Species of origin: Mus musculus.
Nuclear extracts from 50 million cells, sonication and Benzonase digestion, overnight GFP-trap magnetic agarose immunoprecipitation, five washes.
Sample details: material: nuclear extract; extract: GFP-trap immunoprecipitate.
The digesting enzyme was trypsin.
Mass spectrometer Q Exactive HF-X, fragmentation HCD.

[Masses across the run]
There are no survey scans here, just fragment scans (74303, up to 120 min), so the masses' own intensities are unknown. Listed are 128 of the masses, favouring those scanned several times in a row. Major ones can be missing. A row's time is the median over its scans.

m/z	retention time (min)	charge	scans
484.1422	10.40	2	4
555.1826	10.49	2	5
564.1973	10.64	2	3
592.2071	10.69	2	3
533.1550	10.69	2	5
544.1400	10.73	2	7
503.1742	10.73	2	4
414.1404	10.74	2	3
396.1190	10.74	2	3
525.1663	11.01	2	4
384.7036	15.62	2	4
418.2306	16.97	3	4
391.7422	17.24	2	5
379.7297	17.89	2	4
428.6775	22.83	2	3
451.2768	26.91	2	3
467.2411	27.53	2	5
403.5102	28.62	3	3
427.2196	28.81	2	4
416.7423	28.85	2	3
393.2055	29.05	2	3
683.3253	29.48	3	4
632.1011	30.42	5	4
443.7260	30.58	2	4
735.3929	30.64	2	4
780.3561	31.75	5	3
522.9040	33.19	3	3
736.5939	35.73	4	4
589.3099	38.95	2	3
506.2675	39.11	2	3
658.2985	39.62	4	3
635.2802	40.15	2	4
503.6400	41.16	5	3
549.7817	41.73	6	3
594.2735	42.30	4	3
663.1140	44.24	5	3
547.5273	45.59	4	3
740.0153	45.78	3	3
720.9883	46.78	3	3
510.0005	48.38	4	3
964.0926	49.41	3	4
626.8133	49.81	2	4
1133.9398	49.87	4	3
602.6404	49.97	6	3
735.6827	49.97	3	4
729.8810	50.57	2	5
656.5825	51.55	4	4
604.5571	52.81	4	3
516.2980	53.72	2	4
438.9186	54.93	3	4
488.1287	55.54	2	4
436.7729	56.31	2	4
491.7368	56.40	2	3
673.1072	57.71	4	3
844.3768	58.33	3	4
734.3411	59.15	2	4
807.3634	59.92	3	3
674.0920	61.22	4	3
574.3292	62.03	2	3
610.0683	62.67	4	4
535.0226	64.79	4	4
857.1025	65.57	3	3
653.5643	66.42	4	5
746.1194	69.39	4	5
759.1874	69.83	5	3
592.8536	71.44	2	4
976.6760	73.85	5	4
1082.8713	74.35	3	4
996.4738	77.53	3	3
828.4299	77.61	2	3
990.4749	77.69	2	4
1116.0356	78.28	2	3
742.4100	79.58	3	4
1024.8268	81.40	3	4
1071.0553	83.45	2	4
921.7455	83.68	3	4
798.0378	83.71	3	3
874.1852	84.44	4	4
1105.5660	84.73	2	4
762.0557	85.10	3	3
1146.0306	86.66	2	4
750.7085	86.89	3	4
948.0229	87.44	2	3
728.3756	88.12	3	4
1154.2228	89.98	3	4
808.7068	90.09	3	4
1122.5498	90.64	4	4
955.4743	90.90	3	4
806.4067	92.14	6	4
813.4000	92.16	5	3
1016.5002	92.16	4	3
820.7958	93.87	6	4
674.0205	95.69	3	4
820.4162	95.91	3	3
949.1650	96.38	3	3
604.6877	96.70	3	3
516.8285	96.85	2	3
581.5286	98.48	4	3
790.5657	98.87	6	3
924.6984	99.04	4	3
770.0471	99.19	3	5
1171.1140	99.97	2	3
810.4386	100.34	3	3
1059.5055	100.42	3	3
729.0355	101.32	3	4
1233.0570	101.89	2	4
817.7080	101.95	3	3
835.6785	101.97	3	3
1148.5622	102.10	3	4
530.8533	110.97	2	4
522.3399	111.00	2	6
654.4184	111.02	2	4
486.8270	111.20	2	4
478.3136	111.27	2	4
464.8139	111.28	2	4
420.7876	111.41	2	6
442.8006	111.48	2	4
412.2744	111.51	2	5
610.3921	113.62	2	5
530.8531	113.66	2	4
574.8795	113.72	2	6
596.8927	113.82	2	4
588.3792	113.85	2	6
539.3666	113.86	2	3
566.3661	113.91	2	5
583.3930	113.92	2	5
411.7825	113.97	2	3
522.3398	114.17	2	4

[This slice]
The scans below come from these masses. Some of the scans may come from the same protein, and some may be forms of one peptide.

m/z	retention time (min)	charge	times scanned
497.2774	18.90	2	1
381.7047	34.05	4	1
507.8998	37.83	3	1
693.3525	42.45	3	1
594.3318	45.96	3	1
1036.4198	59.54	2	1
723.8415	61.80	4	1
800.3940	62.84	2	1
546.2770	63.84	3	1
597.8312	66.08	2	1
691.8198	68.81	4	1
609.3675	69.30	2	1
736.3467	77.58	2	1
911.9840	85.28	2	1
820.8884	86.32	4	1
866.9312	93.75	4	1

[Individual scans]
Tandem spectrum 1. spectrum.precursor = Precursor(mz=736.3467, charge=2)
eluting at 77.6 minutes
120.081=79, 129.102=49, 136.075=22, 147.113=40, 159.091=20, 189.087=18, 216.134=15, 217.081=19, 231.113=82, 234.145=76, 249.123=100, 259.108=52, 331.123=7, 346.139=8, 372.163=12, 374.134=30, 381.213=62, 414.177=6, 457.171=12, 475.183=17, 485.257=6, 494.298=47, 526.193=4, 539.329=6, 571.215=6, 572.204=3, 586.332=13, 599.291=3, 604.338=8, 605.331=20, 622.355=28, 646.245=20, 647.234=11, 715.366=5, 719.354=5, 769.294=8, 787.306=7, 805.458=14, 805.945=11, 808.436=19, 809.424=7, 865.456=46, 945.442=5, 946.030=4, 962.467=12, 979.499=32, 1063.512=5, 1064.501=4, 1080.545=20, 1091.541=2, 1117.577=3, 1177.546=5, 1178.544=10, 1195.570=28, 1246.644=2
Top hit: EFDTNGWQLFSK, 99%
Source protein: Sentrin-specific protease 1 (Senp1, P59110)
Peak identities:
  249.123 a2
  120.081 imm(F)
  234.145 y2
  381.213 y3
  259.108 b2-H2O
  129.102 y1-H2O
  494.298 y4
  865.456 y7
  147.113 y1
  979.499 y8
  374.134 b3-H2O
  622.355 y5
  1195.570 y10
  605.331 y5-NH3
  1080.545 y9
  159.091 imm(W)
  646.245 b6-H2O
  808.436 y6
  217.081 int. DT
  189.087 int. DT-CO
  475.183 b4-H2O
  216.134 y2-H2O
  962.467 y8-NH3
  647.234 b6-NH3
  1178.544 y10-NH3
  331.123 int. DTN
  1063.512 y9-NH3

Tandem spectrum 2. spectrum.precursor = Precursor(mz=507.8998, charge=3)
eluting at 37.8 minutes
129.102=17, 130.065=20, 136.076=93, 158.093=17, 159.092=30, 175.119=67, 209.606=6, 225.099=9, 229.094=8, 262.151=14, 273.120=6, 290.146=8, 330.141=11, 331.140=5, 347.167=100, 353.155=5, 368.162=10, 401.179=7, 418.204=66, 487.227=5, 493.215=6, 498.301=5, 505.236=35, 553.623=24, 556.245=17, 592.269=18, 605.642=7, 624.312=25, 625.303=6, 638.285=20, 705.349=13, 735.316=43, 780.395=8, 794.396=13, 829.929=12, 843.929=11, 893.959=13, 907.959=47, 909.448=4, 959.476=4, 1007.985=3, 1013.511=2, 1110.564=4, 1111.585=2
Top hit: no peptide assigned

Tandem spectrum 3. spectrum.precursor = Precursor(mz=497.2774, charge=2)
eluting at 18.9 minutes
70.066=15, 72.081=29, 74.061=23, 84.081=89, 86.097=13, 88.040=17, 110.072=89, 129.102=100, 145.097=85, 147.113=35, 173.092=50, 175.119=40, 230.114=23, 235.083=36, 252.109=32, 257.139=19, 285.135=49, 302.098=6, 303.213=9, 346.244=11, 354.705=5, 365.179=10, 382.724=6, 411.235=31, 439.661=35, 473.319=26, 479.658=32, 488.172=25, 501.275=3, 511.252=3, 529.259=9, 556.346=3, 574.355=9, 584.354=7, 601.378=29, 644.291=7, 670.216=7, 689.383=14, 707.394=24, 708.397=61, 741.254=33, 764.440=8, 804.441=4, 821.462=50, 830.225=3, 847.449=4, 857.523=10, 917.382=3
Top hit: TAGYQAVKR, 99%
Source protein: Sentrin-specific protease 1 (Senp1, P59110)
Peak identities:
  84.081 imm(K-NH3)
  145.097 a2
  821.462 y7
  173.092 b2
  175.119 y1
  411.235 y7^2
  601.378 y5
  72.081 imm(V)
  473.319 y4
  230.114 b3
  74.061 a1
  303.213 y2
  764.440 y6
  584.354 y5-NH3
  382.724 y6^2
  804.441 y7-NH3
Probably mixed in: KGDEVDGTDEVAKK (3+), giving y1 147.113, y3 346.244, b5 529.259, y5 574.355, b6 644.291, y6 689.383, y8 847.449, b9 917.382

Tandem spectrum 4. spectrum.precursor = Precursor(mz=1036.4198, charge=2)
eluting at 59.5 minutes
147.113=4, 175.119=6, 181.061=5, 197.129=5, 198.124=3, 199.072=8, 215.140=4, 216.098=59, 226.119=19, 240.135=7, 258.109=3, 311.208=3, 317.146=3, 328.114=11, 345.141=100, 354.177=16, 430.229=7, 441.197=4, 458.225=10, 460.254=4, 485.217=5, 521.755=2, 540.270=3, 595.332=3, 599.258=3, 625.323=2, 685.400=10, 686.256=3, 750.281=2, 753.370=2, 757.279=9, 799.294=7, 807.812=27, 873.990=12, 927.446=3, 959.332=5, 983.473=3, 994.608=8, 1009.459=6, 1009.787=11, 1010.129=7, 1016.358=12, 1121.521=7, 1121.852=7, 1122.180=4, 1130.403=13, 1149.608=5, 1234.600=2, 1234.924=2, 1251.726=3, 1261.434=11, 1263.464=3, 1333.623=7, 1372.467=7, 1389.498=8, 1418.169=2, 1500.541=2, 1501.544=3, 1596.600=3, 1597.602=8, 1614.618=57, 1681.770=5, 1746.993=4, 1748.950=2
Top hit: SQEIPQQMNGSD[-18.0106]CGM[+15.9949]FACK, 25% / SQEIPQQMNGS[-18.0106]DCGM[+15.9949]FACK, 25%
Too few site-determining ions to place the modification firmly.
Source protein: Sentrin-specific protease 1 (Senp1, P59110), if the peptide is right
Peak identities, taking the likeliest candidate:
  345.141 b3
  216.098 b2
  1614.618 y15
  807.812 y15^2
  226.119 int. PQ
  354.177 int. PQQ
  1130.403 y11
  1016.358 y10
  1261.434 y12
  328.114 b3-NH3
  458.225 b4
  199.072 b2-NH3
  1597.602 y15-NH3
  1389.498 y13
  430.229 a4
  1372.467 y13-NH3
  799.294 y15-NH3^2
  959.332 y9
  485.217 int. PQQM
  441.197 b4-NH3
  147.113 y1
  198.124 int. PQ-CO
  258.109 int. QE
  317.146 a3
  686.256 y13-H2O^2
  1596.600 y15-H2O
  599.258 int. PQQMN
  1501.544 y14-NH3 13C
  1500.541 y14-NH3
  750.281 y14-H2O^2

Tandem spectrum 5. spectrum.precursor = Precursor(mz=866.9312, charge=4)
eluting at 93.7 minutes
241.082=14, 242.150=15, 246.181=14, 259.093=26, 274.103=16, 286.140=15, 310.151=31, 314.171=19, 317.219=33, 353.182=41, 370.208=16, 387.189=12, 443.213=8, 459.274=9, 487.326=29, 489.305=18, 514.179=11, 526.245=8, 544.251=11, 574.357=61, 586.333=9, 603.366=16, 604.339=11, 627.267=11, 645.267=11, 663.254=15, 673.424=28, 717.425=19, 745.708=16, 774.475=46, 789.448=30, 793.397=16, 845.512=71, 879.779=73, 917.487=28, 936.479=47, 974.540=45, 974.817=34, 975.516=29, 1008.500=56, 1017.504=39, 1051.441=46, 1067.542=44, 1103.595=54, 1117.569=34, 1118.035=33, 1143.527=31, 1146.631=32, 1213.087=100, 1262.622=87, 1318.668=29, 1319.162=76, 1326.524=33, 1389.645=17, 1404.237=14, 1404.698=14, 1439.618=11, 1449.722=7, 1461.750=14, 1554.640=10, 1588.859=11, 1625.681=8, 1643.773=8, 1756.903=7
Top hit: LAEETDGIIVSNDQFRDLAEESDKWMAIIR, 60%
Source protein: Protein KHNYN (Khnyn, Q80U38), if the peptide is right
Peak identities:
  1319.162 y22^2 13C
  789.448 y6
  1318.668 y22^2
  314.171 b3
  603.366 y5
  586.333 y5-NH3
  459.274 y7^2
  443.213 b4
  526.245 b5-H2O
Probably mixed in: TAHSFEQVLTDITEAIKLDSGVVK (3+), giving y2 246.181, b3 310.151, y5 489.305, b5 544.251, y8 845.512

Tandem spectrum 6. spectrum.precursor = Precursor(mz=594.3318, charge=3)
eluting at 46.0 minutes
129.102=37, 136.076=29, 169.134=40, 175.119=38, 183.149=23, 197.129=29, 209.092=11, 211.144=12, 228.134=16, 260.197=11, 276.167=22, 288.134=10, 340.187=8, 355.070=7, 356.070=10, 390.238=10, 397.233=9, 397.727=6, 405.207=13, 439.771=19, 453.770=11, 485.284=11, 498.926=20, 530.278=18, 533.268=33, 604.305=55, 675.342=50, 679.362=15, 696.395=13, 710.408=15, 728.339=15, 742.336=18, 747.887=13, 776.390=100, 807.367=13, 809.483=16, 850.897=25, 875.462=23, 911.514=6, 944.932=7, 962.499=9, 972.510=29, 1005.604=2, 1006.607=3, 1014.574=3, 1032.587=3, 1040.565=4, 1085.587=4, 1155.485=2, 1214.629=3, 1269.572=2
Top hit: VPLEKEIPVTAAQETR, 99%
Source protein: Sentrin-specific protease 1 (Senp1, P59110)
Peak identities:
  776.390 y7
  604.305 y5
  675.342 y6
  169.134 a2
  175.119 y1
  533.268 y4
  972.510 y9
  197.129 b2
  183.149 int. PL-CO
  875.462 y8
  276.167 y2
  809.483 b7
  710.408 int. PLEKEI
  679.362 b6-NH3
  405.207 y3
  696.395 b6
  211.144 int. PL
  453.770 b8^2
  340.187 b6-NH3^2
  1085.587 y10
  1214.629 y11
  1006.607 b9 13C
  1005.604 b9

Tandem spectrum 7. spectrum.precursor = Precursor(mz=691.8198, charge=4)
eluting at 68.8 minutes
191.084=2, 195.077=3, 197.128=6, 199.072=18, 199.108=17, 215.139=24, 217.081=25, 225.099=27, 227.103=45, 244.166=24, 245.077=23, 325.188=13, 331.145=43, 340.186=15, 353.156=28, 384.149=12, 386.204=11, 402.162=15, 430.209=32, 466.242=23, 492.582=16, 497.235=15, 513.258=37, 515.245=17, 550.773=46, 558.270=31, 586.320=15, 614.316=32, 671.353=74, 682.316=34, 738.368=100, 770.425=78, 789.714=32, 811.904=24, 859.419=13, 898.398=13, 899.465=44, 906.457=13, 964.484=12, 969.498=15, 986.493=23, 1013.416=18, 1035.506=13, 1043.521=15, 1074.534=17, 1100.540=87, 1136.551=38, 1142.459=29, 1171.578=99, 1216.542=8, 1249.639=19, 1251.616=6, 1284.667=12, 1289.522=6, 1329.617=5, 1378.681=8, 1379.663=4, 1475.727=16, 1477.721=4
Top hit: SHQLTDSEDEFPEITEEMEKEIK, 99%
Source protein: Sentrin-specific protease 1 (Senp1, P59110)
Peak identities:
  738.368 y12^2
  1136.551 y9
  682.316 b6
  1142.459 b10
  353.156 b3
  225.099 b2
  811.904 y13^2
  466.242 b4
  1249.639 y10
  1013.416 b9
  1475.727 y12
  492.582 y12^3
  340.186 int. PEI
  1035.506 y8
  898.398 b8
  906.457 y7
  1378.681 y11
  1289.522 b11

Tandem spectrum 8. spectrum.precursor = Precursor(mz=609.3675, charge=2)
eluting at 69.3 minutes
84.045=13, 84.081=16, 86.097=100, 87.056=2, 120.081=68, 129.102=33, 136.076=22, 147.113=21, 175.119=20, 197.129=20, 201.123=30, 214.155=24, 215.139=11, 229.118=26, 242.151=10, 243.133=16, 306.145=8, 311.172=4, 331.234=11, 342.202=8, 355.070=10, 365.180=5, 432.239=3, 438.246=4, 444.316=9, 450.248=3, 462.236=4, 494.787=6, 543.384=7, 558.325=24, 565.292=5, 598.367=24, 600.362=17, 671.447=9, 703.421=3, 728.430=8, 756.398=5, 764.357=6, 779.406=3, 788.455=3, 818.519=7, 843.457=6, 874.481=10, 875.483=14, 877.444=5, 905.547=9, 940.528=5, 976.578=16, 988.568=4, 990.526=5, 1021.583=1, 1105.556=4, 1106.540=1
Top hit: QLASFQVLALK, 99%
Source protein: Mdm2-binding protein (Mtbp, Q8BJS8)
Peak identities:
  86.097 imm(L/I)
  120.081 imm(F)
  129.102 y1-H2O
  214.155 a2
  147.113 y1
  600.362 prec-H2O^2
  976.578 y9
  84.081 imm(K-NH3)
  84.045 imm(Q-NH3)
  331.234 y3
  242.151 b2
  671.447 y6
  444.316 y4
  905.547 y8
  306.145 int. ASF
  818.519 y7
  543.384 y5
  756.398 b7-H2O
  940.528 b9-H2O
  462.236 int. SFQV

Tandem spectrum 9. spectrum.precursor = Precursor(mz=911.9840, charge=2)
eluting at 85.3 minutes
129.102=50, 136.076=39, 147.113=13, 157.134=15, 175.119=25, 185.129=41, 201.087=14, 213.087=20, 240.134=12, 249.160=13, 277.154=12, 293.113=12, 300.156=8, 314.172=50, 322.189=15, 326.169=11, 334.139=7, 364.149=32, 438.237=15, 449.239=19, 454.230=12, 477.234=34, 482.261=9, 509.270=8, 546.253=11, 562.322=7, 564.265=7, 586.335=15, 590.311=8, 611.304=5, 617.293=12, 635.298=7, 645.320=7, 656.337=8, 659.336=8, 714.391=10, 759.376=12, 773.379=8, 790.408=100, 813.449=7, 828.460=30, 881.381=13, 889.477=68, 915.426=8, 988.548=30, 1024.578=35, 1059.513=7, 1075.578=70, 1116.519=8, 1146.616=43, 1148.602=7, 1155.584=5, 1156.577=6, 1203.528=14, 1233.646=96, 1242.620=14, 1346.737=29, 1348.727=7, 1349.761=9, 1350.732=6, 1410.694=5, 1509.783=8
Top hit: IAEYLSASVVPLEEFR, 99%
Source protein: Mdm2-binding protein (Mtbp, Q8BJS8)
Peak identities:
  790.408 y6
  1233.646 y11
  1075.578 y9
  889.477 y7
  314.172 b3
  1146.616 y10
  185.129 b2
  136.076 imm(Y)
  477.234 b4
  364.149 int. AEY
  988.548 y8
  1346.737 y12
  175.119 y1
  449.239 a4
  157.134 a2
  322.189 y2
  201.087 int. AE
  249.160 int. YL-CO
  277.154 int. YL
  293.113 int. EY
  773.379 y6-NH3
  590.311 b5
  1509.783 y13
  659.336 b6-H2O
  562.322 a5

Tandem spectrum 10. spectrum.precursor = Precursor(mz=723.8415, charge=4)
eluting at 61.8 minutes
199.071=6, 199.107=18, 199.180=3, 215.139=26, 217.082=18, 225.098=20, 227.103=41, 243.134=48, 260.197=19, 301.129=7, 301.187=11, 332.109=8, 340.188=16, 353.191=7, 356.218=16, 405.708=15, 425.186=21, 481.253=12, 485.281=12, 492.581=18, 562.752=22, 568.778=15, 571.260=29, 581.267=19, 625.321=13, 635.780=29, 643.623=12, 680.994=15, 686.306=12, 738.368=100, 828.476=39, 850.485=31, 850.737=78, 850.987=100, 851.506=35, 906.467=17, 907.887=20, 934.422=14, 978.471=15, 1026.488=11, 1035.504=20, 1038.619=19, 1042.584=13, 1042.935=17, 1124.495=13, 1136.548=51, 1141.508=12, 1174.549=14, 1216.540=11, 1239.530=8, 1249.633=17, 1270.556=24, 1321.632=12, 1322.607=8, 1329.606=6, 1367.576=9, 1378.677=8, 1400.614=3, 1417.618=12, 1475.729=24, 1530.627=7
Against scan 7, this peptide measures about 128.09 Da heavier. Shared peaks include scan 7's y7, y8, y9, y10, y11, y12, y12^2 and y12^3. Shifted by that mass: scan 7's b2 to 353.191 (b3 here), b3 to 481.253 (b4 here), b8 to 1026.488 (b9 here), b9 to 1141.508 (b10 here), b10 to 1270.556 (b11 here).
Top hit: KSHQLTDSEDEFPEITEEMEKEIK, 99%
Source protein: Sentrin-specific protease 1 (Senp1, P59110)
Peak identities:
  738.368 y12^2
  1136.548 y9
  635.780 b11^2
  571.260 b10^2
  1475.729 y12
  1270.556 b11
  562.752 b10-NH3^2
  1035.504 y8
  260.197 y2
  492.581 y12^3
  199.107 b2-NH3
  1249.633 y10
  906.467 y7
  340.188 int. PEI
  568.778 y9^2
  405.708 b7^2
  625.321 y10^2
  1124.495 b10-NH3
  1141.508 b10
  1417.618 b12
  481.253 b4
  1026.488 b9
  332.109 int. DSE
  1378.677 y11
  353.191 b3
Probably mixed in: IELFHYQDGAFHMQYDR (3+), giving b2 243.134, b3 356.218, y4 581.267, b10 1174.549, y11 1367.576

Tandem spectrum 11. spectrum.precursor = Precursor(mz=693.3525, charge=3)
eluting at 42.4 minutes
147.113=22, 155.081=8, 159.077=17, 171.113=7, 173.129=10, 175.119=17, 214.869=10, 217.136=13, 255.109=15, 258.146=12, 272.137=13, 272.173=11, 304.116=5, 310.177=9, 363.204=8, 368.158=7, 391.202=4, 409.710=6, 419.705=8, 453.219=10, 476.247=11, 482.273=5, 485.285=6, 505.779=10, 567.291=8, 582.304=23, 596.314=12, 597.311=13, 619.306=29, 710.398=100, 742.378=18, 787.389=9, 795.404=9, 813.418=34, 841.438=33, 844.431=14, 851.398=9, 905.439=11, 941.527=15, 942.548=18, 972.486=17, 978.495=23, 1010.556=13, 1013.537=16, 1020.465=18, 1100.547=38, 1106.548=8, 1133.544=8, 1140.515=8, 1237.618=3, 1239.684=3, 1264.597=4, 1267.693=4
Top hit: DRPINFTQQHMPYFRK, 99%
Source protein: Sentrin-specific protease 1 (Senp1, P59110)
Peak identities:
  710.398 y5
  1100.547 b9
  841.438 y6
  619.306 b10^2
  978.495 y7
  147.113 y1
  972.486 b8
  255.109 b2-NH3
  844.431 b7
  272.137 b2
  596.314 b5
  476.247 int. INFT
  1106.548 y8
  482.273 b4

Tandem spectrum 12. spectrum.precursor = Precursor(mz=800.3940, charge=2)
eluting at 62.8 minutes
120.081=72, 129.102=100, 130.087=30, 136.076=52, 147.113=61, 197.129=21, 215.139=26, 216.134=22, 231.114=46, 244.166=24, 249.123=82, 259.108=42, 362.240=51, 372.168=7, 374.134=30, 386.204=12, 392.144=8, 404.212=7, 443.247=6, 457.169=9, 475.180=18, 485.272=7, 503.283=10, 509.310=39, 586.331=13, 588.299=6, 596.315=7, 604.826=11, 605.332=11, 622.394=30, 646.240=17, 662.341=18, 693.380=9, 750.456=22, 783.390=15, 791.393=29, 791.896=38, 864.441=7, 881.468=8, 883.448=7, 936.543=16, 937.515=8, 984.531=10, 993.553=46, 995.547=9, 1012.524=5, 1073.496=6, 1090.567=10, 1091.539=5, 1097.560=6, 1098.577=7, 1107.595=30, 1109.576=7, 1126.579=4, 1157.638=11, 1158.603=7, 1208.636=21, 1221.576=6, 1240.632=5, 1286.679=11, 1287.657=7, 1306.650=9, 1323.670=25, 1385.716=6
Against scan 1, this peptide measures about 128.09 Da heavier. Shared peaks include that scan's y1. Moved by the same mass: scan 1's y2 to 362.240 (y3 here), y3 to 509.310 (y4 here), y4 to 622.394 (y5 here), y5 to 750.456 (y6 here), y6 to 936.543 (y7 here).
Top hit: EFDTNGWQLFSKK, 99%
Source protein: Sentrin-specific protease 1 (Senp1, P59110)
Peak identities:
  129.102 y1-H2O
  249.123 a2
  120.081 imm(F)
  147.113 y1
  362.240 y3
  993.553 y8
  259.108 b2-H2O
  509.310 y4
  791.896 prec-H2O^2 13C
  1107.595 y9
  130.087 y1-NH3
  374.134 b3-H2O
  622.394 y5
  791.393 prec-H2O^2
  1323.670 y11
  750.456 y6
  216.134 int. SK
  1208.636 y10
  475.180 b4-H2O
  662.341 y11^2
  646.240 b6-H2O
  936.543 y7
  605.332 y10^2 13C
  604.826 y10^2
  1090.567 y9-NH3
  1306.650 y11-NH3
  392.144 b3
  596.315 y10-NH3^2
  372.168 int. GWQ
Probably mixed in: ITVEYLQHIVEQK (2+), giving b2 215.139, y3 404.212, b4 443.247, y4 503.283, y9 1157.638, y10 1286.679

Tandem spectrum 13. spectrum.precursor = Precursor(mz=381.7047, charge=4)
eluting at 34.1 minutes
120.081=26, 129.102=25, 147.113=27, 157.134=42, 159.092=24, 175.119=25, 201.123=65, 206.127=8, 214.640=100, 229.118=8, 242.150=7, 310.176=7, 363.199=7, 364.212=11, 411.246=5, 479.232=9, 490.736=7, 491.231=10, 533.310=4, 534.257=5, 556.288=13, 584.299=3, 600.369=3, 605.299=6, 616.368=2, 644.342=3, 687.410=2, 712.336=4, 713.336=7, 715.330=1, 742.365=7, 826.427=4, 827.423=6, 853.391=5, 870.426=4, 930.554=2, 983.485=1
Top hit: ALDILQQHASHYK, 99%
Source protein: Zinc finger protein 609 (Znf609, Q8BZ47)
Peak identities:
  157.134 a2
  147.113 y1
  129.102 y1-H2O
  556.288 y9^2
  491.231 y8-NH3^2
  310.176 y2
  490.736 y8-H2O^2
  742.365 y6
  605.299 y5
  534.257 y4
  853.391 y7-NH3
  870.426 y7

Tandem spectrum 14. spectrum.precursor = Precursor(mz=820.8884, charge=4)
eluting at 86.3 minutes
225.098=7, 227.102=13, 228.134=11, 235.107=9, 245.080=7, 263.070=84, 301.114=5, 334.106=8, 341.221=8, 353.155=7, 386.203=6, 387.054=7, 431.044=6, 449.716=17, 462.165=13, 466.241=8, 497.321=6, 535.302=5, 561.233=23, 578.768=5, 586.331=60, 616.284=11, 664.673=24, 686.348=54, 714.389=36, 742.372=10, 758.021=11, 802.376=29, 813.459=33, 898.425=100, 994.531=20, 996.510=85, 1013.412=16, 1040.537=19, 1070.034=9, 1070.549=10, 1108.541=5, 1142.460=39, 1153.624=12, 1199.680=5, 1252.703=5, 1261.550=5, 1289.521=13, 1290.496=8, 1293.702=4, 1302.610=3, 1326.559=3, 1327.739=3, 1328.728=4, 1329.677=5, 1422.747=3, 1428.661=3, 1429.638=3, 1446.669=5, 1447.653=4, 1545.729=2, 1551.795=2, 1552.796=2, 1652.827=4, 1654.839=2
Compared with scan 7, the neutral mass is about 516.27 Da heavier. Recurring here: that scan's b2, b3, b4, b9, b10 and b11. Moved by the same mass, divided by the ion's charge: that scan's y7 to 1422.747 (y11 here), y8 to 1551.795 (y12 here), y9 to 1652.827 (y13 here), y12^2 to 996.510 (y16^2 here), y12^3 to 664.673 (y16^3 here).
Top hit: SHQLTDSEDEFPEITEEMEKEIKNVFR, 90%
Source protein: Sentrin-specific protease 1 (Senp1, P59110)
Peak identities:
  996.510 y16^2
  1142.460 b10
  664.673 y16^3
  1013.412 b9
  1289.521 b11
  1070.034 y17^2
  466.241 b4
  225.098 b2
  353.155 b3
  535.302 y4
  1293.702 y10
  1652.827 y13
  1422.747 y11
  1552.796 y12 13C
  1551.795 y12

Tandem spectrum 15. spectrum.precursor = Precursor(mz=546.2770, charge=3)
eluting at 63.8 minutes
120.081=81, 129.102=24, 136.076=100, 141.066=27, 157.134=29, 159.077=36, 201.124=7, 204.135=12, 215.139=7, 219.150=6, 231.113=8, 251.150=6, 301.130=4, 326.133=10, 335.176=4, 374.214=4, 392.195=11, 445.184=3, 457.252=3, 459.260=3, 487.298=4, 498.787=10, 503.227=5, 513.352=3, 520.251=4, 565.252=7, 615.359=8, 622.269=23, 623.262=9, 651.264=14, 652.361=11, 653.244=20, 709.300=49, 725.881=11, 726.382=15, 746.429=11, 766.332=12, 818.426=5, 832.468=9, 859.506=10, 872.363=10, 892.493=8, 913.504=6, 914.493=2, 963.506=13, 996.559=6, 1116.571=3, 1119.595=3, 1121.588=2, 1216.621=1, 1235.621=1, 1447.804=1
Top hit: GEFSGYHLLLQGMGK, 99%
Source protein: Mdm2-binding protein (Mtbp, Q8BJS8)
Peak identities:
  136.076 imm(Y)
  120.081 imm(F)
  159.077 a2
  129.102 y1-H2O
  726.382 y13^2 13C
  204.135 y2
  392.195 y4
  746.429 y7
  725.881 y13^2
  859.506 y8
  498.787 y9^2
  251.150 int. HL
  996.559 y9
  503.227 y5-NH3
  520.251 y5
  335.176 y3
  301.130 int. YH
  445.184 int. SGYH

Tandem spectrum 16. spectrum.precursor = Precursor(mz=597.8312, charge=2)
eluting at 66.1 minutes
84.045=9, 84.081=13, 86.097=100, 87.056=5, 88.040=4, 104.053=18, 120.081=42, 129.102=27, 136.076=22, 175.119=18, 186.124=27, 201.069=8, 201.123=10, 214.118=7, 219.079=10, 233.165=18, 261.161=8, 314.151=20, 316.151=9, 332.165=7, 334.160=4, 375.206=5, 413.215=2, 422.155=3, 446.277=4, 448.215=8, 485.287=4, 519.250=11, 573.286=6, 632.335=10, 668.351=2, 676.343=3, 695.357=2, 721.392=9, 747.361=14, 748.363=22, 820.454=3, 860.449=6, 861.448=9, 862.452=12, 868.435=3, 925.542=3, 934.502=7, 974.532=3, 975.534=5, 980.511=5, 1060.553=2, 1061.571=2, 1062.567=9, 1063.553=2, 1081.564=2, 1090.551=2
Top hit: IFNVGMSVLSK, 90%
Source protein: Protein KHNYN (Khnyn, Q80U38)
Peak identities:
  86.097 imm(L/I)
  120.081 imm(F)
  129.102 y1-H2O
  233.165 a2
  104.053 imm(M)
  84.081 imm(K-NH3)
  721.392 y7
  261.161 b2
  934.502 y9
  375.206 b3
  87.056 imm(N)
  820.454 y8
  1081.564 y10
  1063.553 y10-H2O
Probably mixed in: MSLIDLAGSER (2+), giving y1 175.119, b2 219.079, b3 332.165, y4 448.215, y5 519.250, y6 632.335, y7 747.361, y8 860.449

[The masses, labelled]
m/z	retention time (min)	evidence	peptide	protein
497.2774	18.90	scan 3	TAGYQAVKR	Senp1
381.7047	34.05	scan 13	ALDILQQHASHYK	Znf609
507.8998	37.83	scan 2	not assigned	-
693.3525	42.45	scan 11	DRPINFTQQHMPYFRK	Senp1
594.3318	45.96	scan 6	VPLEKEIPVTAAQETR	Senp1
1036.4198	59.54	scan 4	SQEIPQQMNGSD[-18.0106]CGM[+15.9949]FACK (only a guess)	Senp1, if the peptide is right
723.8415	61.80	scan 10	KSHQLTDSEDEFPEITEEMEKEIK	Senp1
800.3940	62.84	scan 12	EFDTNGWQLFSKK	Senp1
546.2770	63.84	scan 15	GEFSGYHLLLQGMGK	Mtbp
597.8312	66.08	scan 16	IFNVGMSVLSK	Khnyn
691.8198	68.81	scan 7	SHQLTDSEDEFPEITEEMEKEIK	Senp1
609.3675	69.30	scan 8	QLASFQVLALK	Mtbp
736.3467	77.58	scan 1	EFDTNGWQLFSK	Senp1
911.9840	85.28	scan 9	IAEYLSASVVPLEEFR	Mtbp
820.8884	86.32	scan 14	SHQLTDSEDEFPEITEEMEKEIKNVFR	Senp1
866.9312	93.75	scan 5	LAEETDGIIVSNDQFRDLAEESDKWMAIIR (uncertain)	Khnyn, if the peptide is right

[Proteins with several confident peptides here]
- Scans 1, 3, 6, 7, 10, 11, 12 and 14: 8 peptides of Sentrin-specific protease 1 (Senp1, P59110). These scans cover residues 388-403, 405-432, 499-507, 574-586 and 613-628 of its 640 residues. Scan 4 may belong here too.
- Scans 8, 9 and 15: 3 peptides of Mdm2-binding protein (Mtbp, Q8BJS8). These scans cover residues 215-230, 390-404 and 463-473 of its 894 residues.